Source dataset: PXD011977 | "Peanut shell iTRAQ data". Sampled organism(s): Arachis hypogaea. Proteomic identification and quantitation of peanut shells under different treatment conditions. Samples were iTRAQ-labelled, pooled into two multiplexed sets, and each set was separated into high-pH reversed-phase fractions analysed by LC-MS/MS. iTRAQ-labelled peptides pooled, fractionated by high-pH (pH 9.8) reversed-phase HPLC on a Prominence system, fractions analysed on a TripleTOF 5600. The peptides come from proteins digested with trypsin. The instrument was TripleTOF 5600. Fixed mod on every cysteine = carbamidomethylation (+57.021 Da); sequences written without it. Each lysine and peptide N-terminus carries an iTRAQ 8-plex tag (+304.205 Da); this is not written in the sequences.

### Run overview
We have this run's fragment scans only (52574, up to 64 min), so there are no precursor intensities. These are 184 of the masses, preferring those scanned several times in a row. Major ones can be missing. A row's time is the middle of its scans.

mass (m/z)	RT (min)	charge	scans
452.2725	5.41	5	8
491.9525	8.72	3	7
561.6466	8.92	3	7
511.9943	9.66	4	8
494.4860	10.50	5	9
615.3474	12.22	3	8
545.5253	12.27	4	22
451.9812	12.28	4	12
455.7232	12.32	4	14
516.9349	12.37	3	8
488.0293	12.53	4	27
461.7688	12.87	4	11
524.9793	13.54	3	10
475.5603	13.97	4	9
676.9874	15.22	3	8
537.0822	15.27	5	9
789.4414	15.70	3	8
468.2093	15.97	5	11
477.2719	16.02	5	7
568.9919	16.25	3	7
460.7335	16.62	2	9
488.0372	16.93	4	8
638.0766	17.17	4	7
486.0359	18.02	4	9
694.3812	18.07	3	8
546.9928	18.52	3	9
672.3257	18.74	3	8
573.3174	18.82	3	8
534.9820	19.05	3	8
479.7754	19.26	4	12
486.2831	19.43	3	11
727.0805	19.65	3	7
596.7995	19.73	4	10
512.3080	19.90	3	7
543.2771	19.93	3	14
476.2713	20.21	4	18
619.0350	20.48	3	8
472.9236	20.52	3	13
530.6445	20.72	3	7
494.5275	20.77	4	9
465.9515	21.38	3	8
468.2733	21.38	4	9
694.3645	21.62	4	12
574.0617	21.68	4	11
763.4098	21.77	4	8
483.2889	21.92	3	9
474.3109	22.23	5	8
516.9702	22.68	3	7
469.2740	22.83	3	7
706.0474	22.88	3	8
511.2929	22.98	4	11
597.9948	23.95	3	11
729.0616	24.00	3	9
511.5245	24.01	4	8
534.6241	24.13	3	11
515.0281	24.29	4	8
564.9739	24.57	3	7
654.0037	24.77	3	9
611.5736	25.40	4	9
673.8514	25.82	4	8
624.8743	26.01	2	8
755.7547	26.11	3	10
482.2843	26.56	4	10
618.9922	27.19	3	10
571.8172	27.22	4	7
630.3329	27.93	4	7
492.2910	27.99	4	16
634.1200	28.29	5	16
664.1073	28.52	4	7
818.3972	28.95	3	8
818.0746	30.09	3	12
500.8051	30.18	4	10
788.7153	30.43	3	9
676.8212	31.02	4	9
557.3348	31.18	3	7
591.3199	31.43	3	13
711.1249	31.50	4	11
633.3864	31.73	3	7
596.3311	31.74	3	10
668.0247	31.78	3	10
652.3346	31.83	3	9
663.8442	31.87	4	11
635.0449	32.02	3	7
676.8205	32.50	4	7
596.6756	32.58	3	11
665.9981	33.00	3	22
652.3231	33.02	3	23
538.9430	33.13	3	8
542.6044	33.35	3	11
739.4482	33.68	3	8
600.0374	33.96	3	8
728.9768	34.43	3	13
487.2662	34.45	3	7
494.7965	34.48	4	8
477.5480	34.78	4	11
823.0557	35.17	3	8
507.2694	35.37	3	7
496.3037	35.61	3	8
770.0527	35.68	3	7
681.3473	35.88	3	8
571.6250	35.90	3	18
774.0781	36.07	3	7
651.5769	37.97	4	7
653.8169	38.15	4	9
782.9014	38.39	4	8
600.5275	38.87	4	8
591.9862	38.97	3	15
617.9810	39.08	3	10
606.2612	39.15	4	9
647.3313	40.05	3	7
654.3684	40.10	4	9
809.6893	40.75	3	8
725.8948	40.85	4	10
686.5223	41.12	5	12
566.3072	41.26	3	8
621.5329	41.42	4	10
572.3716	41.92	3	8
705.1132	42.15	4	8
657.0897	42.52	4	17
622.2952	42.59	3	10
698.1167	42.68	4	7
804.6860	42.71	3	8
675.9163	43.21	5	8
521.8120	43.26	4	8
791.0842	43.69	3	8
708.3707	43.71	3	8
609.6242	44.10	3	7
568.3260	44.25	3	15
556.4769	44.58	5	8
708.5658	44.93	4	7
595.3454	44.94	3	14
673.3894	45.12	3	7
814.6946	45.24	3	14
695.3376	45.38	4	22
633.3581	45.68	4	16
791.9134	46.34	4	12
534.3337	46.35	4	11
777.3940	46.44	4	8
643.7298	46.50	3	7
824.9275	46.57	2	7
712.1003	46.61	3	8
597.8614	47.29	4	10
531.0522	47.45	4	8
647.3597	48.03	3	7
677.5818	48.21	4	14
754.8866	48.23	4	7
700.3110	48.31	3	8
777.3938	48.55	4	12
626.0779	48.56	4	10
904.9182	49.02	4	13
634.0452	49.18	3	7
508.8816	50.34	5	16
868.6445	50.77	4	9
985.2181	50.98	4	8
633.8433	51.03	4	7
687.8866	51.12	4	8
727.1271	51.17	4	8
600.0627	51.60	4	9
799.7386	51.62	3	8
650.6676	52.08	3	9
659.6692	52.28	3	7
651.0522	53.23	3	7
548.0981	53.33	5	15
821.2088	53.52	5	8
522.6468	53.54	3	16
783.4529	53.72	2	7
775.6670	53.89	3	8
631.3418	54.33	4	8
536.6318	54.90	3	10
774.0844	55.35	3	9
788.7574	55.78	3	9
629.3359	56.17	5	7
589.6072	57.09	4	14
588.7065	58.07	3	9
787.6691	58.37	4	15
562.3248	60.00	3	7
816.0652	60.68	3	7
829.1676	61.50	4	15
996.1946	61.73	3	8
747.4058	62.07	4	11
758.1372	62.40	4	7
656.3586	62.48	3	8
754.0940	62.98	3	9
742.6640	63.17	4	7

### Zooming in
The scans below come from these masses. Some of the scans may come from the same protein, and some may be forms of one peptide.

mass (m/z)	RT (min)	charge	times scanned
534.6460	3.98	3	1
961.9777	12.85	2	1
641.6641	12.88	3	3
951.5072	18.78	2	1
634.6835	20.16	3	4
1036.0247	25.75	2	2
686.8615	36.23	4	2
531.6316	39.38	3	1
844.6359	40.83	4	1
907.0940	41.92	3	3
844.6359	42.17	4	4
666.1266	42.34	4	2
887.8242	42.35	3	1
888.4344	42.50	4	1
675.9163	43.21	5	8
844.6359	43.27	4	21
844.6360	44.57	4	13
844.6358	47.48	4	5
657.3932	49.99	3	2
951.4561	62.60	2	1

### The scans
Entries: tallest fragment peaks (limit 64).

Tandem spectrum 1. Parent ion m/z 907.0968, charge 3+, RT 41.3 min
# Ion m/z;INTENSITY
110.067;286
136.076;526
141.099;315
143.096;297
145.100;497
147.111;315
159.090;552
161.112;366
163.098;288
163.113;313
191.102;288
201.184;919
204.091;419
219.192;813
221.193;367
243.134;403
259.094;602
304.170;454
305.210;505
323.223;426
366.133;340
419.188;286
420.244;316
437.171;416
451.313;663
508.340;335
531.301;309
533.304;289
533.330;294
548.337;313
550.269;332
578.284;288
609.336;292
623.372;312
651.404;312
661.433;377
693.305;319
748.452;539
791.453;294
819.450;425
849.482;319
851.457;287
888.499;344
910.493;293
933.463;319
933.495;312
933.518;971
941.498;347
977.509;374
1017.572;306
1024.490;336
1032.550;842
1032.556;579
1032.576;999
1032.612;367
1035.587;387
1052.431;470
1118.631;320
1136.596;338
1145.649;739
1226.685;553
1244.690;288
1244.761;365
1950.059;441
Identified fragments: b3 548.34 | y6 693.31 | b6 849.48 | b8-H2O 1017.57 | b9 1136.60
Possible peptides:
#1 GSVLTSEGTVEMEASIMDGNTMR, probability 60%
Protein: beta-aspartyl-peptidase (Ahy_B01g056586, A0A445AZ63), if the peptide is right

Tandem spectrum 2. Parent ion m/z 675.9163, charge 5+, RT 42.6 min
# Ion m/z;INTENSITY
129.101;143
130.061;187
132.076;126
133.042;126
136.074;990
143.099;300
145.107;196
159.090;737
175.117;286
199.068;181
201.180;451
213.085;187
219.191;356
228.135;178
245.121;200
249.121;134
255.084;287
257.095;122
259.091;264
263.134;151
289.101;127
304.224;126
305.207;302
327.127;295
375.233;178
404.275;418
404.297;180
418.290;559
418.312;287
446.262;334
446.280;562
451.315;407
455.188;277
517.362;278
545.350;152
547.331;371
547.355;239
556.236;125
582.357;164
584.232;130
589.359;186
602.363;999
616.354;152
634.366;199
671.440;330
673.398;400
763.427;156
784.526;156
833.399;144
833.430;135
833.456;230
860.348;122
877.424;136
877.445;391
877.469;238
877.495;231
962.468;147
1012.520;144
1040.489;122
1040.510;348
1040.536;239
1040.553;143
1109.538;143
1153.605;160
Identified fragments: immonium C(cam) 133.04 | immonium Y 136.07 | immonium W 159.09 | y1 175.12 | internal-AGV 228.14 | y2-NH3 245.12 | y3 375.23 | b1 418.29 | y4 446.28 | y5 545.35 | b2 547.33 | y6 602.36 | b3-H2O 616.35 | b3 634.37 | y7 673.40 | b4 763.43 | y8 833.43 | b6 877.45 | y9 962.47 | a7 1012.52 | b7 1040.51 | y10 1109.54 | b8 1153.61
Possible peptides:
#1 IESEGGYIETWNPNNQEFQ[+0.9840]CAGVALSR as its M+1 isotope, probability 30%
#2 LESEGGYIETWNPNNQEFECAGVALSR as its M+1 isotope, probability 25%
#3 IESEGGYIETWNPNN[+0.9840]QEFQ[+0.9840]CAGVALSR, probability 10%
#4 IESEGGYIETWN[+0.9840]PNNQEFQ[+0.9840]CAGVALSR, probability 10%
Protein: Iso-Ara h3 (Q0GM57), if the peptide is right

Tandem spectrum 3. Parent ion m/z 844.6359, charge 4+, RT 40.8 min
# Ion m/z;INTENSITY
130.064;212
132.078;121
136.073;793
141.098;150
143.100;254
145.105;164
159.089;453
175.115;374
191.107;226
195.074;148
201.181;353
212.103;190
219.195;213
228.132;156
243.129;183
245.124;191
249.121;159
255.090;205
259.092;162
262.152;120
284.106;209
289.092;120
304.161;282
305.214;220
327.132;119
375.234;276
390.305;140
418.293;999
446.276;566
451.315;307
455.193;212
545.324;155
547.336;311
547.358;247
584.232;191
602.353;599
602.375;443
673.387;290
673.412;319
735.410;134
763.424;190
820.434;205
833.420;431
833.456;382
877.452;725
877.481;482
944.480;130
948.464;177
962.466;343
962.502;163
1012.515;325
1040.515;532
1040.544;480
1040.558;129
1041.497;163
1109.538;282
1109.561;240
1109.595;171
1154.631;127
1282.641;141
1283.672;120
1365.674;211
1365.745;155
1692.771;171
Identified fragments: immonium Y 136.07 | immonium W 159.09 | internal-NP 212.10 | internal-AGV 228.13 | y2-NH3 245.12 | y2 262.15 | cleaved tag 305.21 | y3 375.23 | a1 390.31 | b1 418.29 | y4 446.28 | b2 547.34 | internal-PN[+0.9840]NQE 584.23 | y6 602.35 | y7 673.39 | b4 763.42 | b5 820.43 | y8 833.42 | b6 877.45 | y9 962.47 | a7 1012.52 | b7 1040.52 | y10 1109.54 | b9 1282.64 | b10-H2O 1365.67 | y15 1692.77
Possible peptides:
#1 IESEGGYIETWNPN[+0.9840]NQEFQ[+0.9840]CAGVALSR, probability 25%
#2 IESEGGYIETWNPNN[+0.9840]QEFQ[+0.9840]CAGVALSR, probability 25%
#3 IESEGGYIETWNPNNQEFQ[+0.9840]CAGVALSR as its M+1 isotope, probability 20%
#4 IESEGGYIETWN[+0.9840]PNNQEFQ[+0.9840]CAGVALSR, probability 10%
Protein: Iso-Ara h3 (Q0GM57)

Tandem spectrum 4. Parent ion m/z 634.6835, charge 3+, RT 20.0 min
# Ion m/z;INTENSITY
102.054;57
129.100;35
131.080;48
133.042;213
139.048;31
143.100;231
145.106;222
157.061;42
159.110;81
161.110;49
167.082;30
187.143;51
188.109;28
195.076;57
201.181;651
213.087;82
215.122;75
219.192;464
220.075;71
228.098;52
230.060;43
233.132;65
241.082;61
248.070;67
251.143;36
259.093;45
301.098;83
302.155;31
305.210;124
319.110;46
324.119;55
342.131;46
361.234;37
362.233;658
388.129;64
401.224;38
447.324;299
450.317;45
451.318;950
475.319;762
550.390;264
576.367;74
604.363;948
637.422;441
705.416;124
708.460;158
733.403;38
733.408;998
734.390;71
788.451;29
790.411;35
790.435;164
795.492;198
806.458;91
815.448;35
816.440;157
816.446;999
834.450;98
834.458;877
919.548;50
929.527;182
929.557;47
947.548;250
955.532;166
Identified fragments: immonium E 102.05 | immonium C(cam) 133.04 | internal-CS-CO 220.08 | internal-CS-H2O 230.06 | internal-EE-H2O 241.08 | internal-CS 248.07 | internal-EE 259.09 | internal-CSA-H2O 301.10 | internal-CSA 319.11 | b1 362.23 | a2 447.32 | y1 451.32 | b2 475.32 | y2 550.39 | a3 576.37 | b3 604.36 | y3 637.42 | a4 705.42 | y4 708.46 | b4 733.40 | y5 795.49 | a5 806.46 | b5-H2O 816.44 | b5 834.45 | a6 919.55 | b6-H2O 929.53 | b6 947.55 | y6 955.53
Possible peptides:
#1 GIEETICSASVK, probability 99%
Protein: Iso-Ara h3 (Q0GM57)

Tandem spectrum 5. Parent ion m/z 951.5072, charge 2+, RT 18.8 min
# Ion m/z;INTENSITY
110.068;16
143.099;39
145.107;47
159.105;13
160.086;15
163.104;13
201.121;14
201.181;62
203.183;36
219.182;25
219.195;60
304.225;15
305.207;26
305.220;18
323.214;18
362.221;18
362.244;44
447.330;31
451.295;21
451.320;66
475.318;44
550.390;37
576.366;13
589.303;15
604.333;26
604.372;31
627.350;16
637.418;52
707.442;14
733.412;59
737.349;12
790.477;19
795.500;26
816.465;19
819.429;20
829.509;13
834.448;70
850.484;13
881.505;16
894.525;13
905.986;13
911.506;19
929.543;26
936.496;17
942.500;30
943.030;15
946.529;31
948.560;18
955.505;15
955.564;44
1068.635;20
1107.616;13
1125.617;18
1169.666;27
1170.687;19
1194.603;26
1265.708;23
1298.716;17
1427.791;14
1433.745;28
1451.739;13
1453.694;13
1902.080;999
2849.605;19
Same neutral mass as scan 4, in a different charge state. Shared peaks include scan 4's b2, b3, b4, b5, y1, y2, y3 and y5.
Identified fragments: a2 447.33 | y1 451.32 | b2 475.32 | y2 550.39 | a3 576.37 | b3 604.37 | y3 637.42 | b4 733.41 | y5 795.50 | b5 834.45 | precursor-NH3++ 943.03 | y6 955.51 | y8 1169.67 | b8 1194.60 | y9 1298.72 | b11-H2O 1433.75 | b11 1451.74
Possible peptides:
#1 GIEETICSASVK, probability 99%
Protein: Iso-Ara h3 (Q0GM57)

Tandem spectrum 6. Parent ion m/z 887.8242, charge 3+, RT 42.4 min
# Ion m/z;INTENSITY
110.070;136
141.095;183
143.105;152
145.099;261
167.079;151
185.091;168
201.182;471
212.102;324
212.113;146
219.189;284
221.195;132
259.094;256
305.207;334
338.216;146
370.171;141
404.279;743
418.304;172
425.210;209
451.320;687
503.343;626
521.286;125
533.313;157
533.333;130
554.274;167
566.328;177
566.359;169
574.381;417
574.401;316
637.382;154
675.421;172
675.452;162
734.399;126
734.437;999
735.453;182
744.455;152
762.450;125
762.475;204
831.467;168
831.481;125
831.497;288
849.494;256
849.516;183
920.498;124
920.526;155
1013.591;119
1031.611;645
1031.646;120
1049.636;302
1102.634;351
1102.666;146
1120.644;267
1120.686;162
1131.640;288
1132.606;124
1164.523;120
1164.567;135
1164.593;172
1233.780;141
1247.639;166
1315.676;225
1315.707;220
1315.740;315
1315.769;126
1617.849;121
Identified fragments: internal-PS-H2O 167.08 | internal-PS 185.09 | internal-PN 212.10 | b1 404.28 | y1 451.32 | b2 503.34 | b3 574.38 | y3 637.38 | b4 675.42 | y4 734.44 | b5-H2O 744.46 | b5 762.48 | b6-H2O 831.48 | b6 849.49 | y5 920.53 | b8-H2O 1031.61 | b9-H2O 1102.63 | b9 1120.64 | y9 1315.71
Possible peptides:
#1 VVATSSISAIIPSPNWPADK, probability 99%
Protein: NAD-dependent epimerase/dehydratase domain-containing protein (Ahy_B01g051712, A0A445AMQ8)

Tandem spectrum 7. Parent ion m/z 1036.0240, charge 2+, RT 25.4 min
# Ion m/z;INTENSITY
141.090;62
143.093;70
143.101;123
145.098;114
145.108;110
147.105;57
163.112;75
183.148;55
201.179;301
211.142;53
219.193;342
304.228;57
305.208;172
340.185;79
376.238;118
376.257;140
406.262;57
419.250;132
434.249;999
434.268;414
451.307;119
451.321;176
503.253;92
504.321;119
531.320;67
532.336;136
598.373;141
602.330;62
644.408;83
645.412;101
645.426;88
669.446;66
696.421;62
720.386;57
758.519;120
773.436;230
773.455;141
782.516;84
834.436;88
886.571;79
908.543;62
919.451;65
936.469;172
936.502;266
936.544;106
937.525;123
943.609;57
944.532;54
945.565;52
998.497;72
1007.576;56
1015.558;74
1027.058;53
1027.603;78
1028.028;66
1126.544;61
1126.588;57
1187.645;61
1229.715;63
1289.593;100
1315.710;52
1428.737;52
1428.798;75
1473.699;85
Identified fragments: b1 376.26 | y1 451.32 | b2 504.32 | b4 720.39 | y4 782.52 | b5 834.44 | y5 945.57 | precursor-H2O++ 1027.06 | b7 1126.54 | b8 1289.59 | b10 1473.70
Possible peptides:
#1 AQSENYEYLAFK, probability 90%
Protein: Iso-Ara h3 (Q0GM57)

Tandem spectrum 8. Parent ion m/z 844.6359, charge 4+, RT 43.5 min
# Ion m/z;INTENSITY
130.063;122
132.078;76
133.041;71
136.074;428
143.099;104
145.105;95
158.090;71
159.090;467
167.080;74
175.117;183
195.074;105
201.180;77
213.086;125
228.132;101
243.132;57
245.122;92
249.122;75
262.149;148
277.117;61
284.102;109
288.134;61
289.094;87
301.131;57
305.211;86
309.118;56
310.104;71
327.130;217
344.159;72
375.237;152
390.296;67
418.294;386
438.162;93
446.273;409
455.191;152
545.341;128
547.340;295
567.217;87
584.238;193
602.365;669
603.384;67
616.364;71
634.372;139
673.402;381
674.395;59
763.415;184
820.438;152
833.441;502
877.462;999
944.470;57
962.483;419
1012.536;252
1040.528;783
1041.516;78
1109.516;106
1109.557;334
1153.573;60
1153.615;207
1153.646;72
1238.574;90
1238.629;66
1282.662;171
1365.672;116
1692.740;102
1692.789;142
Identified fragments: immonium Y 136.07 | y1-NH3 158.09 | immonium W 159.09 | y1 175.12 | internal-PN[+0.9840] 213.09 | y2-NH3 245.12 | y2 262.15 | internal-TW 288.13 | internal-WN 301.13 | cleaved tag 305.21 | internal-NPN[+0.9840] 327.13 | y3 375.24 | a1 390.30 | b1 418.29 | y4 446.27 | internal-PN[+0.9840]NQ 455.19 | y5 545.34 | b2 547.34 | y6 602.37 | b3-H2O 616.36 | b3 634.37 | y7 673.40 | b4 763.42 | b5 820.44 | y8 833.44 | b6 877.46 | y9-H2O 944.47 | y9 962.48 | a7 1012.54 | b7 1040.53 | y10 1109.56 | b8 1153.62 | y11 1238.57 | b9 1282.66 | b10-H2O 1365.67 | y15 1692.79
Possible peptides:
#1 IESEGGYIETWNPN[+0.9840]NQEFQ[+0.9840]CAGVALSR, probability 30%
#2 IESEGGYIETWNPNN[+0.9840]QEFQ[+0.9840]CAGVALSR, probability 30%
#3 IESEGGYIETWNPNNQ[+0.9840]EFQ[+0.9840]CAGVALSR, probability 10%
#4 IESEGGYIETWNPNNQEFQ[+0.9840]CAGVALSR as its M+1 isotope, probability 10%
Protein: Iso-Ara h3 (Q0GM57)

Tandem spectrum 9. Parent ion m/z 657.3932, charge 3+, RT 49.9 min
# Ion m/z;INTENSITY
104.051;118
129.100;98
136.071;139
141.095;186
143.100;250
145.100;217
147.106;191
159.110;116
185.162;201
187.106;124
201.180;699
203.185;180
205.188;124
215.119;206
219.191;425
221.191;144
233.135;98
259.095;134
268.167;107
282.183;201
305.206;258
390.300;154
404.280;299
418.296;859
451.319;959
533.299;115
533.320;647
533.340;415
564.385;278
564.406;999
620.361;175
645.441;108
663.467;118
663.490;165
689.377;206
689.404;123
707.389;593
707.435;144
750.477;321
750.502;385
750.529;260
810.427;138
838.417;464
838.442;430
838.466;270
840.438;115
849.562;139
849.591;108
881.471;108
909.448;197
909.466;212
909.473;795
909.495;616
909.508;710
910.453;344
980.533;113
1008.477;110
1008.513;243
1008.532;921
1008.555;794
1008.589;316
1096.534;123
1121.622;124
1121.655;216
Identified fragments: immonium M 104.05 | a1 390.30 | b1 418.30 | y1 451.32 | b2 533.32 | y2 564.41 | b3 620.36 | y3 663.47 | b4-H2O 689.38 | b4 707.39 | y4 750.50 | a5 810.43 | b5 838.42 | y5 849.56 | a6 881.47 | b6 909.47 | a7 980.53 | b7 1008.53 | b8 1121.62
Possible peptides:
#1 IN[+0.9840]SSMAVLVSVLK, probability 99%
Protein: NAD-dependent epimerase/dehydratase domain-containing protein (Ahy_B01g051712, A0A445AMQ8)

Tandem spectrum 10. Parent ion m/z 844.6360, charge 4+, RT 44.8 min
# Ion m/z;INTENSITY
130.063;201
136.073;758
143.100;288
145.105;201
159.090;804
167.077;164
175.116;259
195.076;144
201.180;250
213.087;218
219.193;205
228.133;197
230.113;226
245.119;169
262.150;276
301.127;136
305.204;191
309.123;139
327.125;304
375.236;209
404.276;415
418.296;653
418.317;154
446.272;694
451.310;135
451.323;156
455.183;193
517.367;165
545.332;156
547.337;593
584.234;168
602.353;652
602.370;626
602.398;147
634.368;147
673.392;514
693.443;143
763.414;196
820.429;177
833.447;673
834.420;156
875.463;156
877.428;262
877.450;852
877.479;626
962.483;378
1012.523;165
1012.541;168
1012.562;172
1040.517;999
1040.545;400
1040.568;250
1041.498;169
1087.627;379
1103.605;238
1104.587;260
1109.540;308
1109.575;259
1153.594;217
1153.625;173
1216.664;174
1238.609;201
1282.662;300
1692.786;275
Identified fragments: immonium Y 136.07 | immonium W 159.09 | y1 175.12 | internal-AGV 228.13 | y2 262.15 | internal-WN 301.13 | y3 375.24 | b1 418.30 | y4 446.27 | internal-PNN[+0.9840]Q 455.18 | y5 545.33 | b2 547.34 | y6 602.37 | b3 634.37 | y7 673.39 | b4 763.41 | b5 820.43 | b6 877.45 | y9 962.48 | a7 1012.52 | b7 1040.52 | y10 1109.54 | b8 1153.59 | b9 1282.66 | y15 1692.79
Possible peptides:
#1 IESEGGYIETWNPNN[+0.9840]QEFQ[+0.9840]CAGVALSR, probability 20%
#2 IESEGGYIETWNPN[+0.9840]NQEFQ[+0.9840]CAGVALSR, probability 20%
#3 IESEGGYIETWNPNNQEFQ[+0.9840]CAGVALSR as its M+1 isotope, probability 15%
#4 LESEGGYIETWNPNNQEFECAGVALSR as its M+1 isotope, probability 15%
Protein: Iso-Ara h3 (Q0GM57), if the peptide is right

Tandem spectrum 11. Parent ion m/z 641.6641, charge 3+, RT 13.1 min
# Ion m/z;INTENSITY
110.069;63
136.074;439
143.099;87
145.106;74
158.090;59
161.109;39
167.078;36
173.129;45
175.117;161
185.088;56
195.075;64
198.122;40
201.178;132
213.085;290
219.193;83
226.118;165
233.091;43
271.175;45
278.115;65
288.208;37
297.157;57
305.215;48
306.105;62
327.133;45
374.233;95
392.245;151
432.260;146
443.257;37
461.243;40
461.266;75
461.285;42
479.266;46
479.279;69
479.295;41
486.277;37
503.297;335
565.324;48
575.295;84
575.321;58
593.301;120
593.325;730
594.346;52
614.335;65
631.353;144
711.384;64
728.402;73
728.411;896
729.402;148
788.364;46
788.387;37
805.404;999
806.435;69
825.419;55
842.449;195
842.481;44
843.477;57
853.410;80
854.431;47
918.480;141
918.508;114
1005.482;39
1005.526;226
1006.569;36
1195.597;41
Identified fragments: immonium Y 136.07 | y1-NH3 158.09 | y1 175.12 | internal-PQ 226.12 | y2-NH3 271.18 | internal-YN 278.12 | y2 288.21 | internal-PQA 297.16 | cleaved tag 305.22 | internal-NPD 327.13 | b1 392.25 | y4 432.26 | b2-H2O 461.27 | b2 479.28 | y5-NH3 486.28 | y5 503.30 | a3 565.32 | b3 593.33 | y6-NH3 614.34 | y6 631.35 | y7-NH3 711.38 | y7 728.40 | b5-NH3 788.36 | b5 805.40 | y8-NH3 825.42 | y8 842.45 | b6 918.48 | y9 1005.53 | b8 1195.60
Possible peptides:
#1 SSNPDIYNPQAGSLR, probability 99%
Protein: Iso-Ara h3 (Q0GM57)

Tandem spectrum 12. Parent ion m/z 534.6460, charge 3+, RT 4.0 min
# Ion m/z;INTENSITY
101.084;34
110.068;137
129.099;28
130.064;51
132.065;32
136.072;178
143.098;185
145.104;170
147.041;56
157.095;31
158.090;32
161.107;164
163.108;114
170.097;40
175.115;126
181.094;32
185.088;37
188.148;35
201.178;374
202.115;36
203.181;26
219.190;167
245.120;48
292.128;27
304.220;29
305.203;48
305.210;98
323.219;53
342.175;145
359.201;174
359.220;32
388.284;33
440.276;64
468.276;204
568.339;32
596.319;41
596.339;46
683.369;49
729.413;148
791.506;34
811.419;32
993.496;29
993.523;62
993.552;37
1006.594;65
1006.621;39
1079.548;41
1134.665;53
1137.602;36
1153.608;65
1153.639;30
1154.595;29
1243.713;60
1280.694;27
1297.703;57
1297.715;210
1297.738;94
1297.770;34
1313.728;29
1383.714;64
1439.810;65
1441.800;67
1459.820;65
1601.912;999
Identified fragments: y1-NH3 158.09 | y2-NH3 245.12 | cleaved tag 305.21 | y3-NH3 342.18 | y3 359.20 | a1 440.28 | b1 468.28 | a2 568.34 | b2 596.34 | b3 683.37 | y4 791.51 | b4 811.42 | y6 1006.59 | y7 1134.67 | b5 1243.71 | precursor 1601.91
Possible peptides:
#1 YQSQKPSR, probability 99%
Protein: Iso-Ara h3 (Q0GM57)

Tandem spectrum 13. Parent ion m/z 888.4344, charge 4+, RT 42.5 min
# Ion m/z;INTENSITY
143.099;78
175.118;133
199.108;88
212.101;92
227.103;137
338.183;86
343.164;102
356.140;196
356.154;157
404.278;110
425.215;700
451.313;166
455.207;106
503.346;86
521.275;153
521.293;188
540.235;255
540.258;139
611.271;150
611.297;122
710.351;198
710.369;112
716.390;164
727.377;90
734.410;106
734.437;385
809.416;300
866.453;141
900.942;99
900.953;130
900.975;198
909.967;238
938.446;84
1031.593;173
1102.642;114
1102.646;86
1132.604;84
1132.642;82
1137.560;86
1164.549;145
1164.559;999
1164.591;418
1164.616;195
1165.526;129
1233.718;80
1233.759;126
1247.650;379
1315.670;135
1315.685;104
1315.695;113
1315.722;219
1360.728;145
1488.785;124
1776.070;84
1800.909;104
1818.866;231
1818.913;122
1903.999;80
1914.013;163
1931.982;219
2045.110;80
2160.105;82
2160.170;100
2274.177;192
Identified fragments: y1 175.12 | internal-PE-CO 199.11 | internal-PE 227.10 | y2 338.18 | y3 425.22 | b2 521.29 | y4 540.24 | y5 611.27 | y6 710.35 | b11++ 716.39 | y7 809.42 | b14++ 866.45 | b15-H2O++ 900.95 | b15++ 909.97 | y8 938.45 | b8 1132.64 | b19++ 1137.56 | y10 1164.55 | b9 1247.65 | b10 1360.73 | b12 1488.79 | b15-H2O 1800.91 | b15 1818.91 | a16 1904.00 | b16-H2O 1914.01 | b16 1931.98 | b17 2045.11 | b18 2160.11 | b19 2274.18
Possible peptides:
#1 TDSRPSIAN[+0.9840]LAGENSIIDNLPEEVVAN[+0.9840]SYR, probability 98%
Protein: Iso-Ara h3 (Q0GM57)

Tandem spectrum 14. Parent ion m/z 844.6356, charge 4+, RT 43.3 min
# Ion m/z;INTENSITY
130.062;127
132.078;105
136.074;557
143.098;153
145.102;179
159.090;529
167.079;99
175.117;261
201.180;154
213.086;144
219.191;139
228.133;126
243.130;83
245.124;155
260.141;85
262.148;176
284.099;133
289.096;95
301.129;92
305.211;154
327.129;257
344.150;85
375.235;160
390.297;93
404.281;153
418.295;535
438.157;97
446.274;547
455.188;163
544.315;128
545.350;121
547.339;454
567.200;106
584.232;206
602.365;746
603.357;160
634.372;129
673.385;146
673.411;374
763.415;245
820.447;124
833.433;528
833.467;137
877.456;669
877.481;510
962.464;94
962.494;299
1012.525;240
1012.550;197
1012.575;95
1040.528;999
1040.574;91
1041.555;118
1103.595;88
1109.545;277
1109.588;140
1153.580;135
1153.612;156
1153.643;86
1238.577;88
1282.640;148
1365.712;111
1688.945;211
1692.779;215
Identified fragments: immonium Y 136.07 | immonium W 159.09 | y1 175.12 | internal-PN[+0.9840] 213.09 | internal-AGV 228.13 | y2-NH3 245.12 | y2 262.15 | internal-CAG 289.10 | internal-WN 301.13 | cleaved tag 305.21 | internal-NPN[+0.9840] 327.13 | y3 375.24 | a1 390.30 | b1 418.30 | y4 446.27 | internal-PN[+0.9840]NQ 455.19 | y5 545.35 | b2 547.34 | internal-PN[+0.9840]NQE 584.23 | y6 602.37 | b3 634.37 | y7 673.41 | b4 763.42 | b5 820.45 | y8 833.43 | b6 877.46 | y9 962.46 | a7 1012.53 | b7 1040.53 | y10 1109.55 | b8 1153.61 | y11 1238.58 | b9 1282.64 | y15 1692.78
Possible peptides:
#1 IESEGGYIETWNPN[+0.9840]NQEFQ[+0.9840]CAGVALSR, probability 30%
#2 IESEGGYIETWNPNN[+0.9840]QEFQ[+0.9840]CAGVALSR, probability 30%
#3 IESEGGYIETWNPNNQEFQ[+0.9840]CAGVALSR as its M+1 isotope, probability 10%
#4 IESEGGYIETWNPNNQ[+0.9840]EFQ[+0.9840]CAGVALSR, probability 10%
Protein: Iso-Ara h3 (Q0GM57)

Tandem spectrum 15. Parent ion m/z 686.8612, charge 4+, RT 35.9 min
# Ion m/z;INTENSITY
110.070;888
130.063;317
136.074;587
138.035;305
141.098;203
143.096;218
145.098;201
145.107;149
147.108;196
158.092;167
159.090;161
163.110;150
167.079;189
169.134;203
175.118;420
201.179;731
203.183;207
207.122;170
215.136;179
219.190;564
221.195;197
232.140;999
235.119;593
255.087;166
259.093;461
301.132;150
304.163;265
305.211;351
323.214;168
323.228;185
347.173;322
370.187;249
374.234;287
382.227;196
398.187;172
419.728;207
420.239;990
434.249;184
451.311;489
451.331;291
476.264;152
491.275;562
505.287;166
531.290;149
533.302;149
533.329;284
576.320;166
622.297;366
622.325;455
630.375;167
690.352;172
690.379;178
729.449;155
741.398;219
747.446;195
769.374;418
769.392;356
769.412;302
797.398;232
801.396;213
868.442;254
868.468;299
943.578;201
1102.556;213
Identified fragments: immonium H 110.07 | immonium Y 136.07 | y1-NH3 158.09 | y1 175.12 | y2 232.14 | cleaved tag 305.21 | y3 347.17 | b1 420.24 | b2 491.28 | y5 531.29 | y11++ 576.32 | b3 622.33 | b4 769.39 | b11++ 797.40 | b5 868.44 | b7 1102.56
Possible peptides:
#1 N[+0.9840]AMFVPHYTLNAHTIVVALN[+0.9840]GR, probability 99%
Protein: Iso-Ara h3 (Q0GM57)

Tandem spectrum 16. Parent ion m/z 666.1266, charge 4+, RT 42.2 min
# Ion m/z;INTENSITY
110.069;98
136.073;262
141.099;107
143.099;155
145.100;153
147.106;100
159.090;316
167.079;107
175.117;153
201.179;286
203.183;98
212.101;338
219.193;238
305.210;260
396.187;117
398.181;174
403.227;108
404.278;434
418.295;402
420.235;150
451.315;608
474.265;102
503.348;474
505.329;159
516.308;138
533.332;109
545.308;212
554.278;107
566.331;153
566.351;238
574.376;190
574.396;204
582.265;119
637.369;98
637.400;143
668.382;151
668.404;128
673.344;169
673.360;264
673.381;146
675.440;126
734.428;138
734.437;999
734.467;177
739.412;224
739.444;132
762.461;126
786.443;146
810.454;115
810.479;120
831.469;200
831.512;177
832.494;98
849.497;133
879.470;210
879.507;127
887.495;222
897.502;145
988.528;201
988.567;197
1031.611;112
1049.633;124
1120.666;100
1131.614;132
Same neutral mass as scan 6, at another charge and at about the same time. Recurring here: scan 6's b1, b2, b5, b6, b9, y1 and y4.
Identified fragments: immonium W 159.09 | internal-PSPN 396.19 | internal-PNW 398.18 | b1 404.28 | y1 451.32 | b2 503.35 | y2 566.35 | b3 574.40 | internal-PSPNW 582.27 | b4 675.44 | y4 734.44 | b5 762.46 | b6 849.50 | b8-H2O 1031.61 | b8 1049.63 | b9 1120.67 | y7 1131.61
Possible peptides:
#1 VVATSSISAIIPSPNWPADK, probability 99%
Protein: NAD-dependent epimerase/dehydratase domain-containing protein (Ahy_B01g051712, A0A445AMQ8)

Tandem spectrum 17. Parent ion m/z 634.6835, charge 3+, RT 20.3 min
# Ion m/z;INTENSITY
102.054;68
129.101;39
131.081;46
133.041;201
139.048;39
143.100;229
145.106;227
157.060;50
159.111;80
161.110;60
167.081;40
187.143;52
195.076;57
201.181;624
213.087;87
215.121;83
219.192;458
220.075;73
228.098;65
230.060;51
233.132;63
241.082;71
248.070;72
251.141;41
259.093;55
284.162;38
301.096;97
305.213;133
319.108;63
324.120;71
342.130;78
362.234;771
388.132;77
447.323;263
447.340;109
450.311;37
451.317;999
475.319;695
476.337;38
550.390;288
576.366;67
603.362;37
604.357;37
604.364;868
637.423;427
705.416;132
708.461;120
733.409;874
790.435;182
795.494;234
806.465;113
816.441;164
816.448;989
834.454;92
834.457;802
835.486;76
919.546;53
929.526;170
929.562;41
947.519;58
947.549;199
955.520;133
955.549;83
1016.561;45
Same precursor as scan 4 and at about the same time. Recurring here: that scan's b5, b6, y1, y2, y3, y4, y5 and y6.
Identified fragments: immonium E 102.05 | internal-CS-CO 220.08 | internal-CS-H2O 230.06 | internal-EE-H2O 241.08 | internal-CS 248.07 | internal-EE 259.09 | internal-CSA-H2O 301.10 | cleaved tag 305.21 | internal-CSA 319.11 | b1 362.23 | a2 447.32 | y1 451.32 | b2 475.32 | y2 550.39 | a3 576.37 | b3 604.36 | y3 637.42 | a4 705.42 | y4 708.46 | b4 733.41 | y5 795.49 | a5 806.47 | b5-H2O 816.44 | b5 834.45 | a6 919.55 | b6-H2O 929.53 | b6 947.55 | y6 955.52
Possible peptides:
#1 GIEETICSASVK, probability 99%
Protein: Iso-Ara h3 (Q0GM57)

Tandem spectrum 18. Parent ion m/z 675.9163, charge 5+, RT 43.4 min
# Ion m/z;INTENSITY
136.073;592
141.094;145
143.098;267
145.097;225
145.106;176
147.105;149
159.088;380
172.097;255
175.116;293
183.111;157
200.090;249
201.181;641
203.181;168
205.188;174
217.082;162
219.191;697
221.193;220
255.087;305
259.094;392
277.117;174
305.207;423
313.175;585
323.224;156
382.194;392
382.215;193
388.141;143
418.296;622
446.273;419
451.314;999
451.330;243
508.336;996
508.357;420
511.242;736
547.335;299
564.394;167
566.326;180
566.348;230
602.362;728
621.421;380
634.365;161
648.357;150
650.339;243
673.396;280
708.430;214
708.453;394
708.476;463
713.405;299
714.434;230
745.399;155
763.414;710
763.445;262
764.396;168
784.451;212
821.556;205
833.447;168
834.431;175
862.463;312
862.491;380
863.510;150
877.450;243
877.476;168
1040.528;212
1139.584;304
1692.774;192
Identified fragments: immonium Y 136.07 | y1 175.12 | b1 418.30 | y4 446.27 | b2 547.34 | y6 602.36 | b3 634.37 | y7 673.40 | b4-H2O 745.40 | b4 763.41 | b6 877.45 | b7 1040.53
Possible peptides:
#1 IESEGGYIETWNPN[+0.9840]NQEFQCAGVALSR as its M+1 isotope, probability 25%
#2 IESEGGYIETWNPN[+0.9840]N[+0.9840]QEFQCAGVALSR, probability 15%
#3 IESEGGYIETWNPNNQEFQ[+0.9840]CAGVALSR as its M+1 isotope, probability 5%
#4 IESEGGYIETWN[+0.9840]PNN[+0.9840]QEFQCAGVALSR, probability 5%
Protein: Iso-Ara h3 (Q0GM57), if the peptide is right

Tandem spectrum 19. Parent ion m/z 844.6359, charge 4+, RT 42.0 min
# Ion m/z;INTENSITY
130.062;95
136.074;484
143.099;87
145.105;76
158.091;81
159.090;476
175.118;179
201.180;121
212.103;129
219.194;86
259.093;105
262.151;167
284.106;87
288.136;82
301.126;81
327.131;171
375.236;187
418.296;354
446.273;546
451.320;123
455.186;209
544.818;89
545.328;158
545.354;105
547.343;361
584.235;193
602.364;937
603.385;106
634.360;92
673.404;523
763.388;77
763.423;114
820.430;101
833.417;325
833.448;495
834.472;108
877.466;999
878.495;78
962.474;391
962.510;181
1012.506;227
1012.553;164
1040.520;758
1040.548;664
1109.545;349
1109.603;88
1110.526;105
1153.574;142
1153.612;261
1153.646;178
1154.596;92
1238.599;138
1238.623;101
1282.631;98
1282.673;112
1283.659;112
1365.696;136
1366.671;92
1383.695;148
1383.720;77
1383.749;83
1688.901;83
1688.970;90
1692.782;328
Identified fragments: immonium Y 136.07 | y1-NH3 158.09 | immonium W 159.09 | y1 175.12 | internal-NP 212.10 | y2 262.15 | internal-TW 288.14 | internal-NPN[+0.9840] 327.13 | y3 375.24 | b1 418.30 | y4 446.27 | internal-PN[+0.9840]NQ 455.19 | b2 547.34 | internal-PN[+0.9840]NQE 584.24 | y6 602.36 | b3 634.36 | y7 673.40 | b4 763.42 | b5 820.43 | y8 833.42 | b6 877.47 | y9 962.47 | b7 1040.52 | y10 1109.55 | b8 1153.61 | y11 1238.60 | b9 1282.63 | b10-H2O 1365.70 | b10 1383.70 | y15 1692.78
Possible peptides:
#1 IESEGGYIETWNPN[+0.9840]NQEFQ[+0.9840]CAGVALSR, probability 35%
#2 IESEGGYIETWNPNN[+0.9840]QEFQ[+0.9840]CAGVALSR, probability 30%
#3 IESEGGYIETWNPNNQ[+0.9840]EFQ[+0.9840]CAGVALSR, probability 15%
#4 IESEGGYIETWNPNNQEFQ[+0.9840]CAGVALSR as its M+1 isotope, probability 15%
Protein: Iso-Ara h3 (Q0GM57)

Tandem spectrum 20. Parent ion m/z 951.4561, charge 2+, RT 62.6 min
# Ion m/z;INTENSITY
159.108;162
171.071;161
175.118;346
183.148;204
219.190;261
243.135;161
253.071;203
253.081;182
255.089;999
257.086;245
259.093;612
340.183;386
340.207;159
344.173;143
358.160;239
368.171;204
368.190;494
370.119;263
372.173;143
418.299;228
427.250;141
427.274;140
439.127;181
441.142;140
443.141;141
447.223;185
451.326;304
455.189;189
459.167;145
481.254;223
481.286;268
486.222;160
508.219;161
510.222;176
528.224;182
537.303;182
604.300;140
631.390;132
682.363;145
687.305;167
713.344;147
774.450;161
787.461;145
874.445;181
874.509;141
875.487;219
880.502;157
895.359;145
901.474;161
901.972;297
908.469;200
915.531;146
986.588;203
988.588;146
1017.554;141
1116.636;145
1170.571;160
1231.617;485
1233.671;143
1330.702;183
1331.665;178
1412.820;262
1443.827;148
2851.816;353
Identified fragments: none
Possible peptides: no reliable match

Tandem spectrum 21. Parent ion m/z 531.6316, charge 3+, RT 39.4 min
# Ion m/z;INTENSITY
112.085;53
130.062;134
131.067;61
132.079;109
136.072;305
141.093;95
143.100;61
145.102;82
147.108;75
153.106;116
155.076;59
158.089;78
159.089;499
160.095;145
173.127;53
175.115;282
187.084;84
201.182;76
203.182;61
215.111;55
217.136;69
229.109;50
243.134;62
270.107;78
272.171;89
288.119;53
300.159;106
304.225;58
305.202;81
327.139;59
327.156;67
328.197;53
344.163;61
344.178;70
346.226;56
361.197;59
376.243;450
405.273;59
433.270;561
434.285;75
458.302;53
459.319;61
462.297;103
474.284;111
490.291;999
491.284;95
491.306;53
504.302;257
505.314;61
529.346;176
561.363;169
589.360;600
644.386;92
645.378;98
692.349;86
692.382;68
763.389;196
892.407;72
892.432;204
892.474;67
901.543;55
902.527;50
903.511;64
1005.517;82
Identified fragments: none
Possible peptides: no confident match

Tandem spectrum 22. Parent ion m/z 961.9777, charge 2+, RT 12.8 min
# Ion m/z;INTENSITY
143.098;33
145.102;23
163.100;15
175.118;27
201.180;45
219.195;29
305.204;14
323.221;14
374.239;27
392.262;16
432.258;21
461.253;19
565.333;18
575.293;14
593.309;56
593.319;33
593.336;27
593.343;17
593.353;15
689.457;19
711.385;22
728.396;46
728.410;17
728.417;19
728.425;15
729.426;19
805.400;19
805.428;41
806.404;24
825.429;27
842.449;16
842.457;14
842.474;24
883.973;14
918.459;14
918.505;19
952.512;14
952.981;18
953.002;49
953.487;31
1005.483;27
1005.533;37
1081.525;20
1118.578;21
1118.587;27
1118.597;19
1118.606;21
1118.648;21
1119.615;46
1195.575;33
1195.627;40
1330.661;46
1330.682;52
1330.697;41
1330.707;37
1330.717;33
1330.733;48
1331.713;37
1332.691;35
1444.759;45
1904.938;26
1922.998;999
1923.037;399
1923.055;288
Same neutral mass as scan 11, at another charge and at about the same time. The peaks in common include that scan's b3, b5, b8, y1, y4, y7 and y8.
Identified fragments: y1 175.12 | y4 432.26 | a3 565.33 | b3 593.32 | y7-NH3 711.39 | y7 728.41 | b5 805.40 | y8-NH3 825.43 | y8 842.45 | precursor-H2O++ 953.00 | precursor-NH3++ 953.49 | b7 1081.53 | y10 1118.60 | b8 1195.58 | y12 1330.68 | precursor 1923.00
Possible peptides:
#1 SSNPDIYNPQAGSLR, probability 90%
Protein: Iso-Ara h3 (Q0GM57)

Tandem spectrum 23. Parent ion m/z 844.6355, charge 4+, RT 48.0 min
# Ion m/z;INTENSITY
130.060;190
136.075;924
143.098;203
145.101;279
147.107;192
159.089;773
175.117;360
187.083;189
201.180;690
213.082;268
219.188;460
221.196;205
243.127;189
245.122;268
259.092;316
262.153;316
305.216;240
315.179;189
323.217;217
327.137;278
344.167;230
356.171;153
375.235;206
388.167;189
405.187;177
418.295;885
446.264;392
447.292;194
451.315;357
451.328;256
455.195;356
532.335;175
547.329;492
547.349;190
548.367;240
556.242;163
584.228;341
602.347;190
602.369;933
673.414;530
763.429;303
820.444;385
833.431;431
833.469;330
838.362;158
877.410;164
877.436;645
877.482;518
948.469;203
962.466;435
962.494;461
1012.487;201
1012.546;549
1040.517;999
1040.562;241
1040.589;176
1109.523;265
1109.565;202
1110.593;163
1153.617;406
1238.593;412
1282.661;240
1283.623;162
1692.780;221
Identified fragments: immonium Y 136.08 | y1 175.12 | y2-NH3 245.12 | y2 262.15 | cleaved tag 305.22 | y3 375.24 | internal-CAGV 388.17 | b1 418.30 | y4 446.26 | internal-PN[+0.9840]NQ 455.20 | b2 547.35 | y6 602.37 | y7 673.41 | b4 763.43 | b5 820.44 | y8 833.43 | y15-NH3++ 838.36 | y9 962.47 | b7 1040.52 | y10 1109.52 | b8 1153.62 | y11 1238.59 | b9 1282.66 | y15 1692.78
Possible peptides:
#1 IESEGGYIETWNPN[+0.9840]NQEFQ[+0.9840]CAGVALSR, probability 40%
#2 IESEGGYIETWNPNN[+0.9840]QEFQ[+0.9840]CAGVALSR, probability 25%
#3 IESEGGYIETWNPNNQ[+0.9840]EFQ[+0.9840]CAGVALSR, probability 10%
#4 IESEGGYIETWN[+0.9840]PNNQEFQ[+0.9840]CAGVALSR, probability 10%
Protein: Iso-Ara h3 (Q0GM57)

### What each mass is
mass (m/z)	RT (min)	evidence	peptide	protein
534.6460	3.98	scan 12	YQSQKPSR	Iso-Ara h3 (Q0GM57)
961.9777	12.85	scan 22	SSNPDIYNPQAGSLR	Iso-Ara h3 (Q0GM57)
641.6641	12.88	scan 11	SSNPDIYNPQAGSLR	Iso-Ara h3 (Q0GM57)
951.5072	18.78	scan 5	GIEETICSASVK	Iso-Ara h3 (Q0GM57)
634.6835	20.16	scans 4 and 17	GIEETICSASVK	Iso-Ara h3 (Q0GM57)
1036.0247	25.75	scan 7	AQSENYEYLAFK	Iso-Ara h3 (Q0GM57)
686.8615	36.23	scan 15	N[+0.9840]AMFVPHYTLNAHTIVVALN[+0.9840]GR	Iso-Ara h3 (Q0GM57)
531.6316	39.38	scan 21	unlabelled	-
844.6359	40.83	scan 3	IESEGGYIETWNPN[+0.9840]NQEFQ[+0.9840]CAGVALSR (modification uncertain)	Iso-Ara h3 (Q0GM57)
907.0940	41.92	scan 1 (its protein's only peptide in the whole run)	GSVLTSEGTVEMEASIMDGNTMR (uncertain)	beta-aspartyl-peptidase (A0A445AZ63), if the peptide is right (rests on one peptide)
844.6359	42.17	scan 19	IESEGGYIETWNPN[+0.9840]NQEFQ[+0.9840]CAGVALSR (modification uncertain)	Iso-Ara h3 (Q0GM57)
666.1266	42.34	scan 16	VVATSSISAIIPSPNWPADK	NAD-dependent epimerase/dehydratase domain-containing protein (A0A445AMQ8)
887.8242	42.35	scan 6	VVATSSISAIIPSPNWPADK	NAD-dependent epimerase/dehydratase domain-containing protein (A0A445AMQ8)
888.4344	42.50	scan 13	TDSRPSIAN[+0.9840]LAGENSIIDNLPEEVVAN[+0.9840]SYR	Iso-Ara h3 (Q0GM57)
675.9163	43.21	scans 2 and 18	IESEGGYIETWNPNNQEFQ[+0.9840]CAGVALSR as its M+1 isotope (only a guess)	Iso-Ara h3 (Q0GM57), if the peptide is right
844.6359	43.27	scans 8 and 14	IESEGGYIETWNPN[+0.9840]NQEFQ[+0.9840]CAGVALSR (modification uncertain)	Iso-Ara h3 (Q0GM57)
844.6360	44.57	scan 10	IESEGGYIETWNPNN[+0.9840]QEFQ[+0.9840]CAGVALSR (only a guess)	Iso-Ara h3 (Q0GM57), if the peptide is right
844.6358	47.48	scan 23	IESEGGYIETWNPN[+0.9840]NQEFQ[+0.9840]CAGVALSR (site uncertain)	Iso-Ara h3 (Q0GM57)
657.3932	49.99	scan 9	IN[+0.9840]SSMAVLVSVLK	NAD-dependent epimerase/dehydratase domain-containing protein (A0A445AMQ8)
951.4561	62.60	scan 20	unlabelled	-

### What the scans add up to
- Scans 3, 4, 5, 7, 8, 11, 12, 13, 14, 15, 17, 19, 22 and 23: 7 peptides of Iso-Ara h3 (Q0GM57). These scans cover residues 46-72, 122-129, 327-338, 344-358, 383-404 and 440-481 of its 512 residues. Scans 2, 10 and 18 may belong here too.
- Scans 6, 9 and 16: 2 peptides of NAD-dependent epimerase/dehydratase domain-containing protein (Ahy_B01g051712, A0A445AMQ8). These scans cover residues 120-139 and 198-210 of its 319 residues.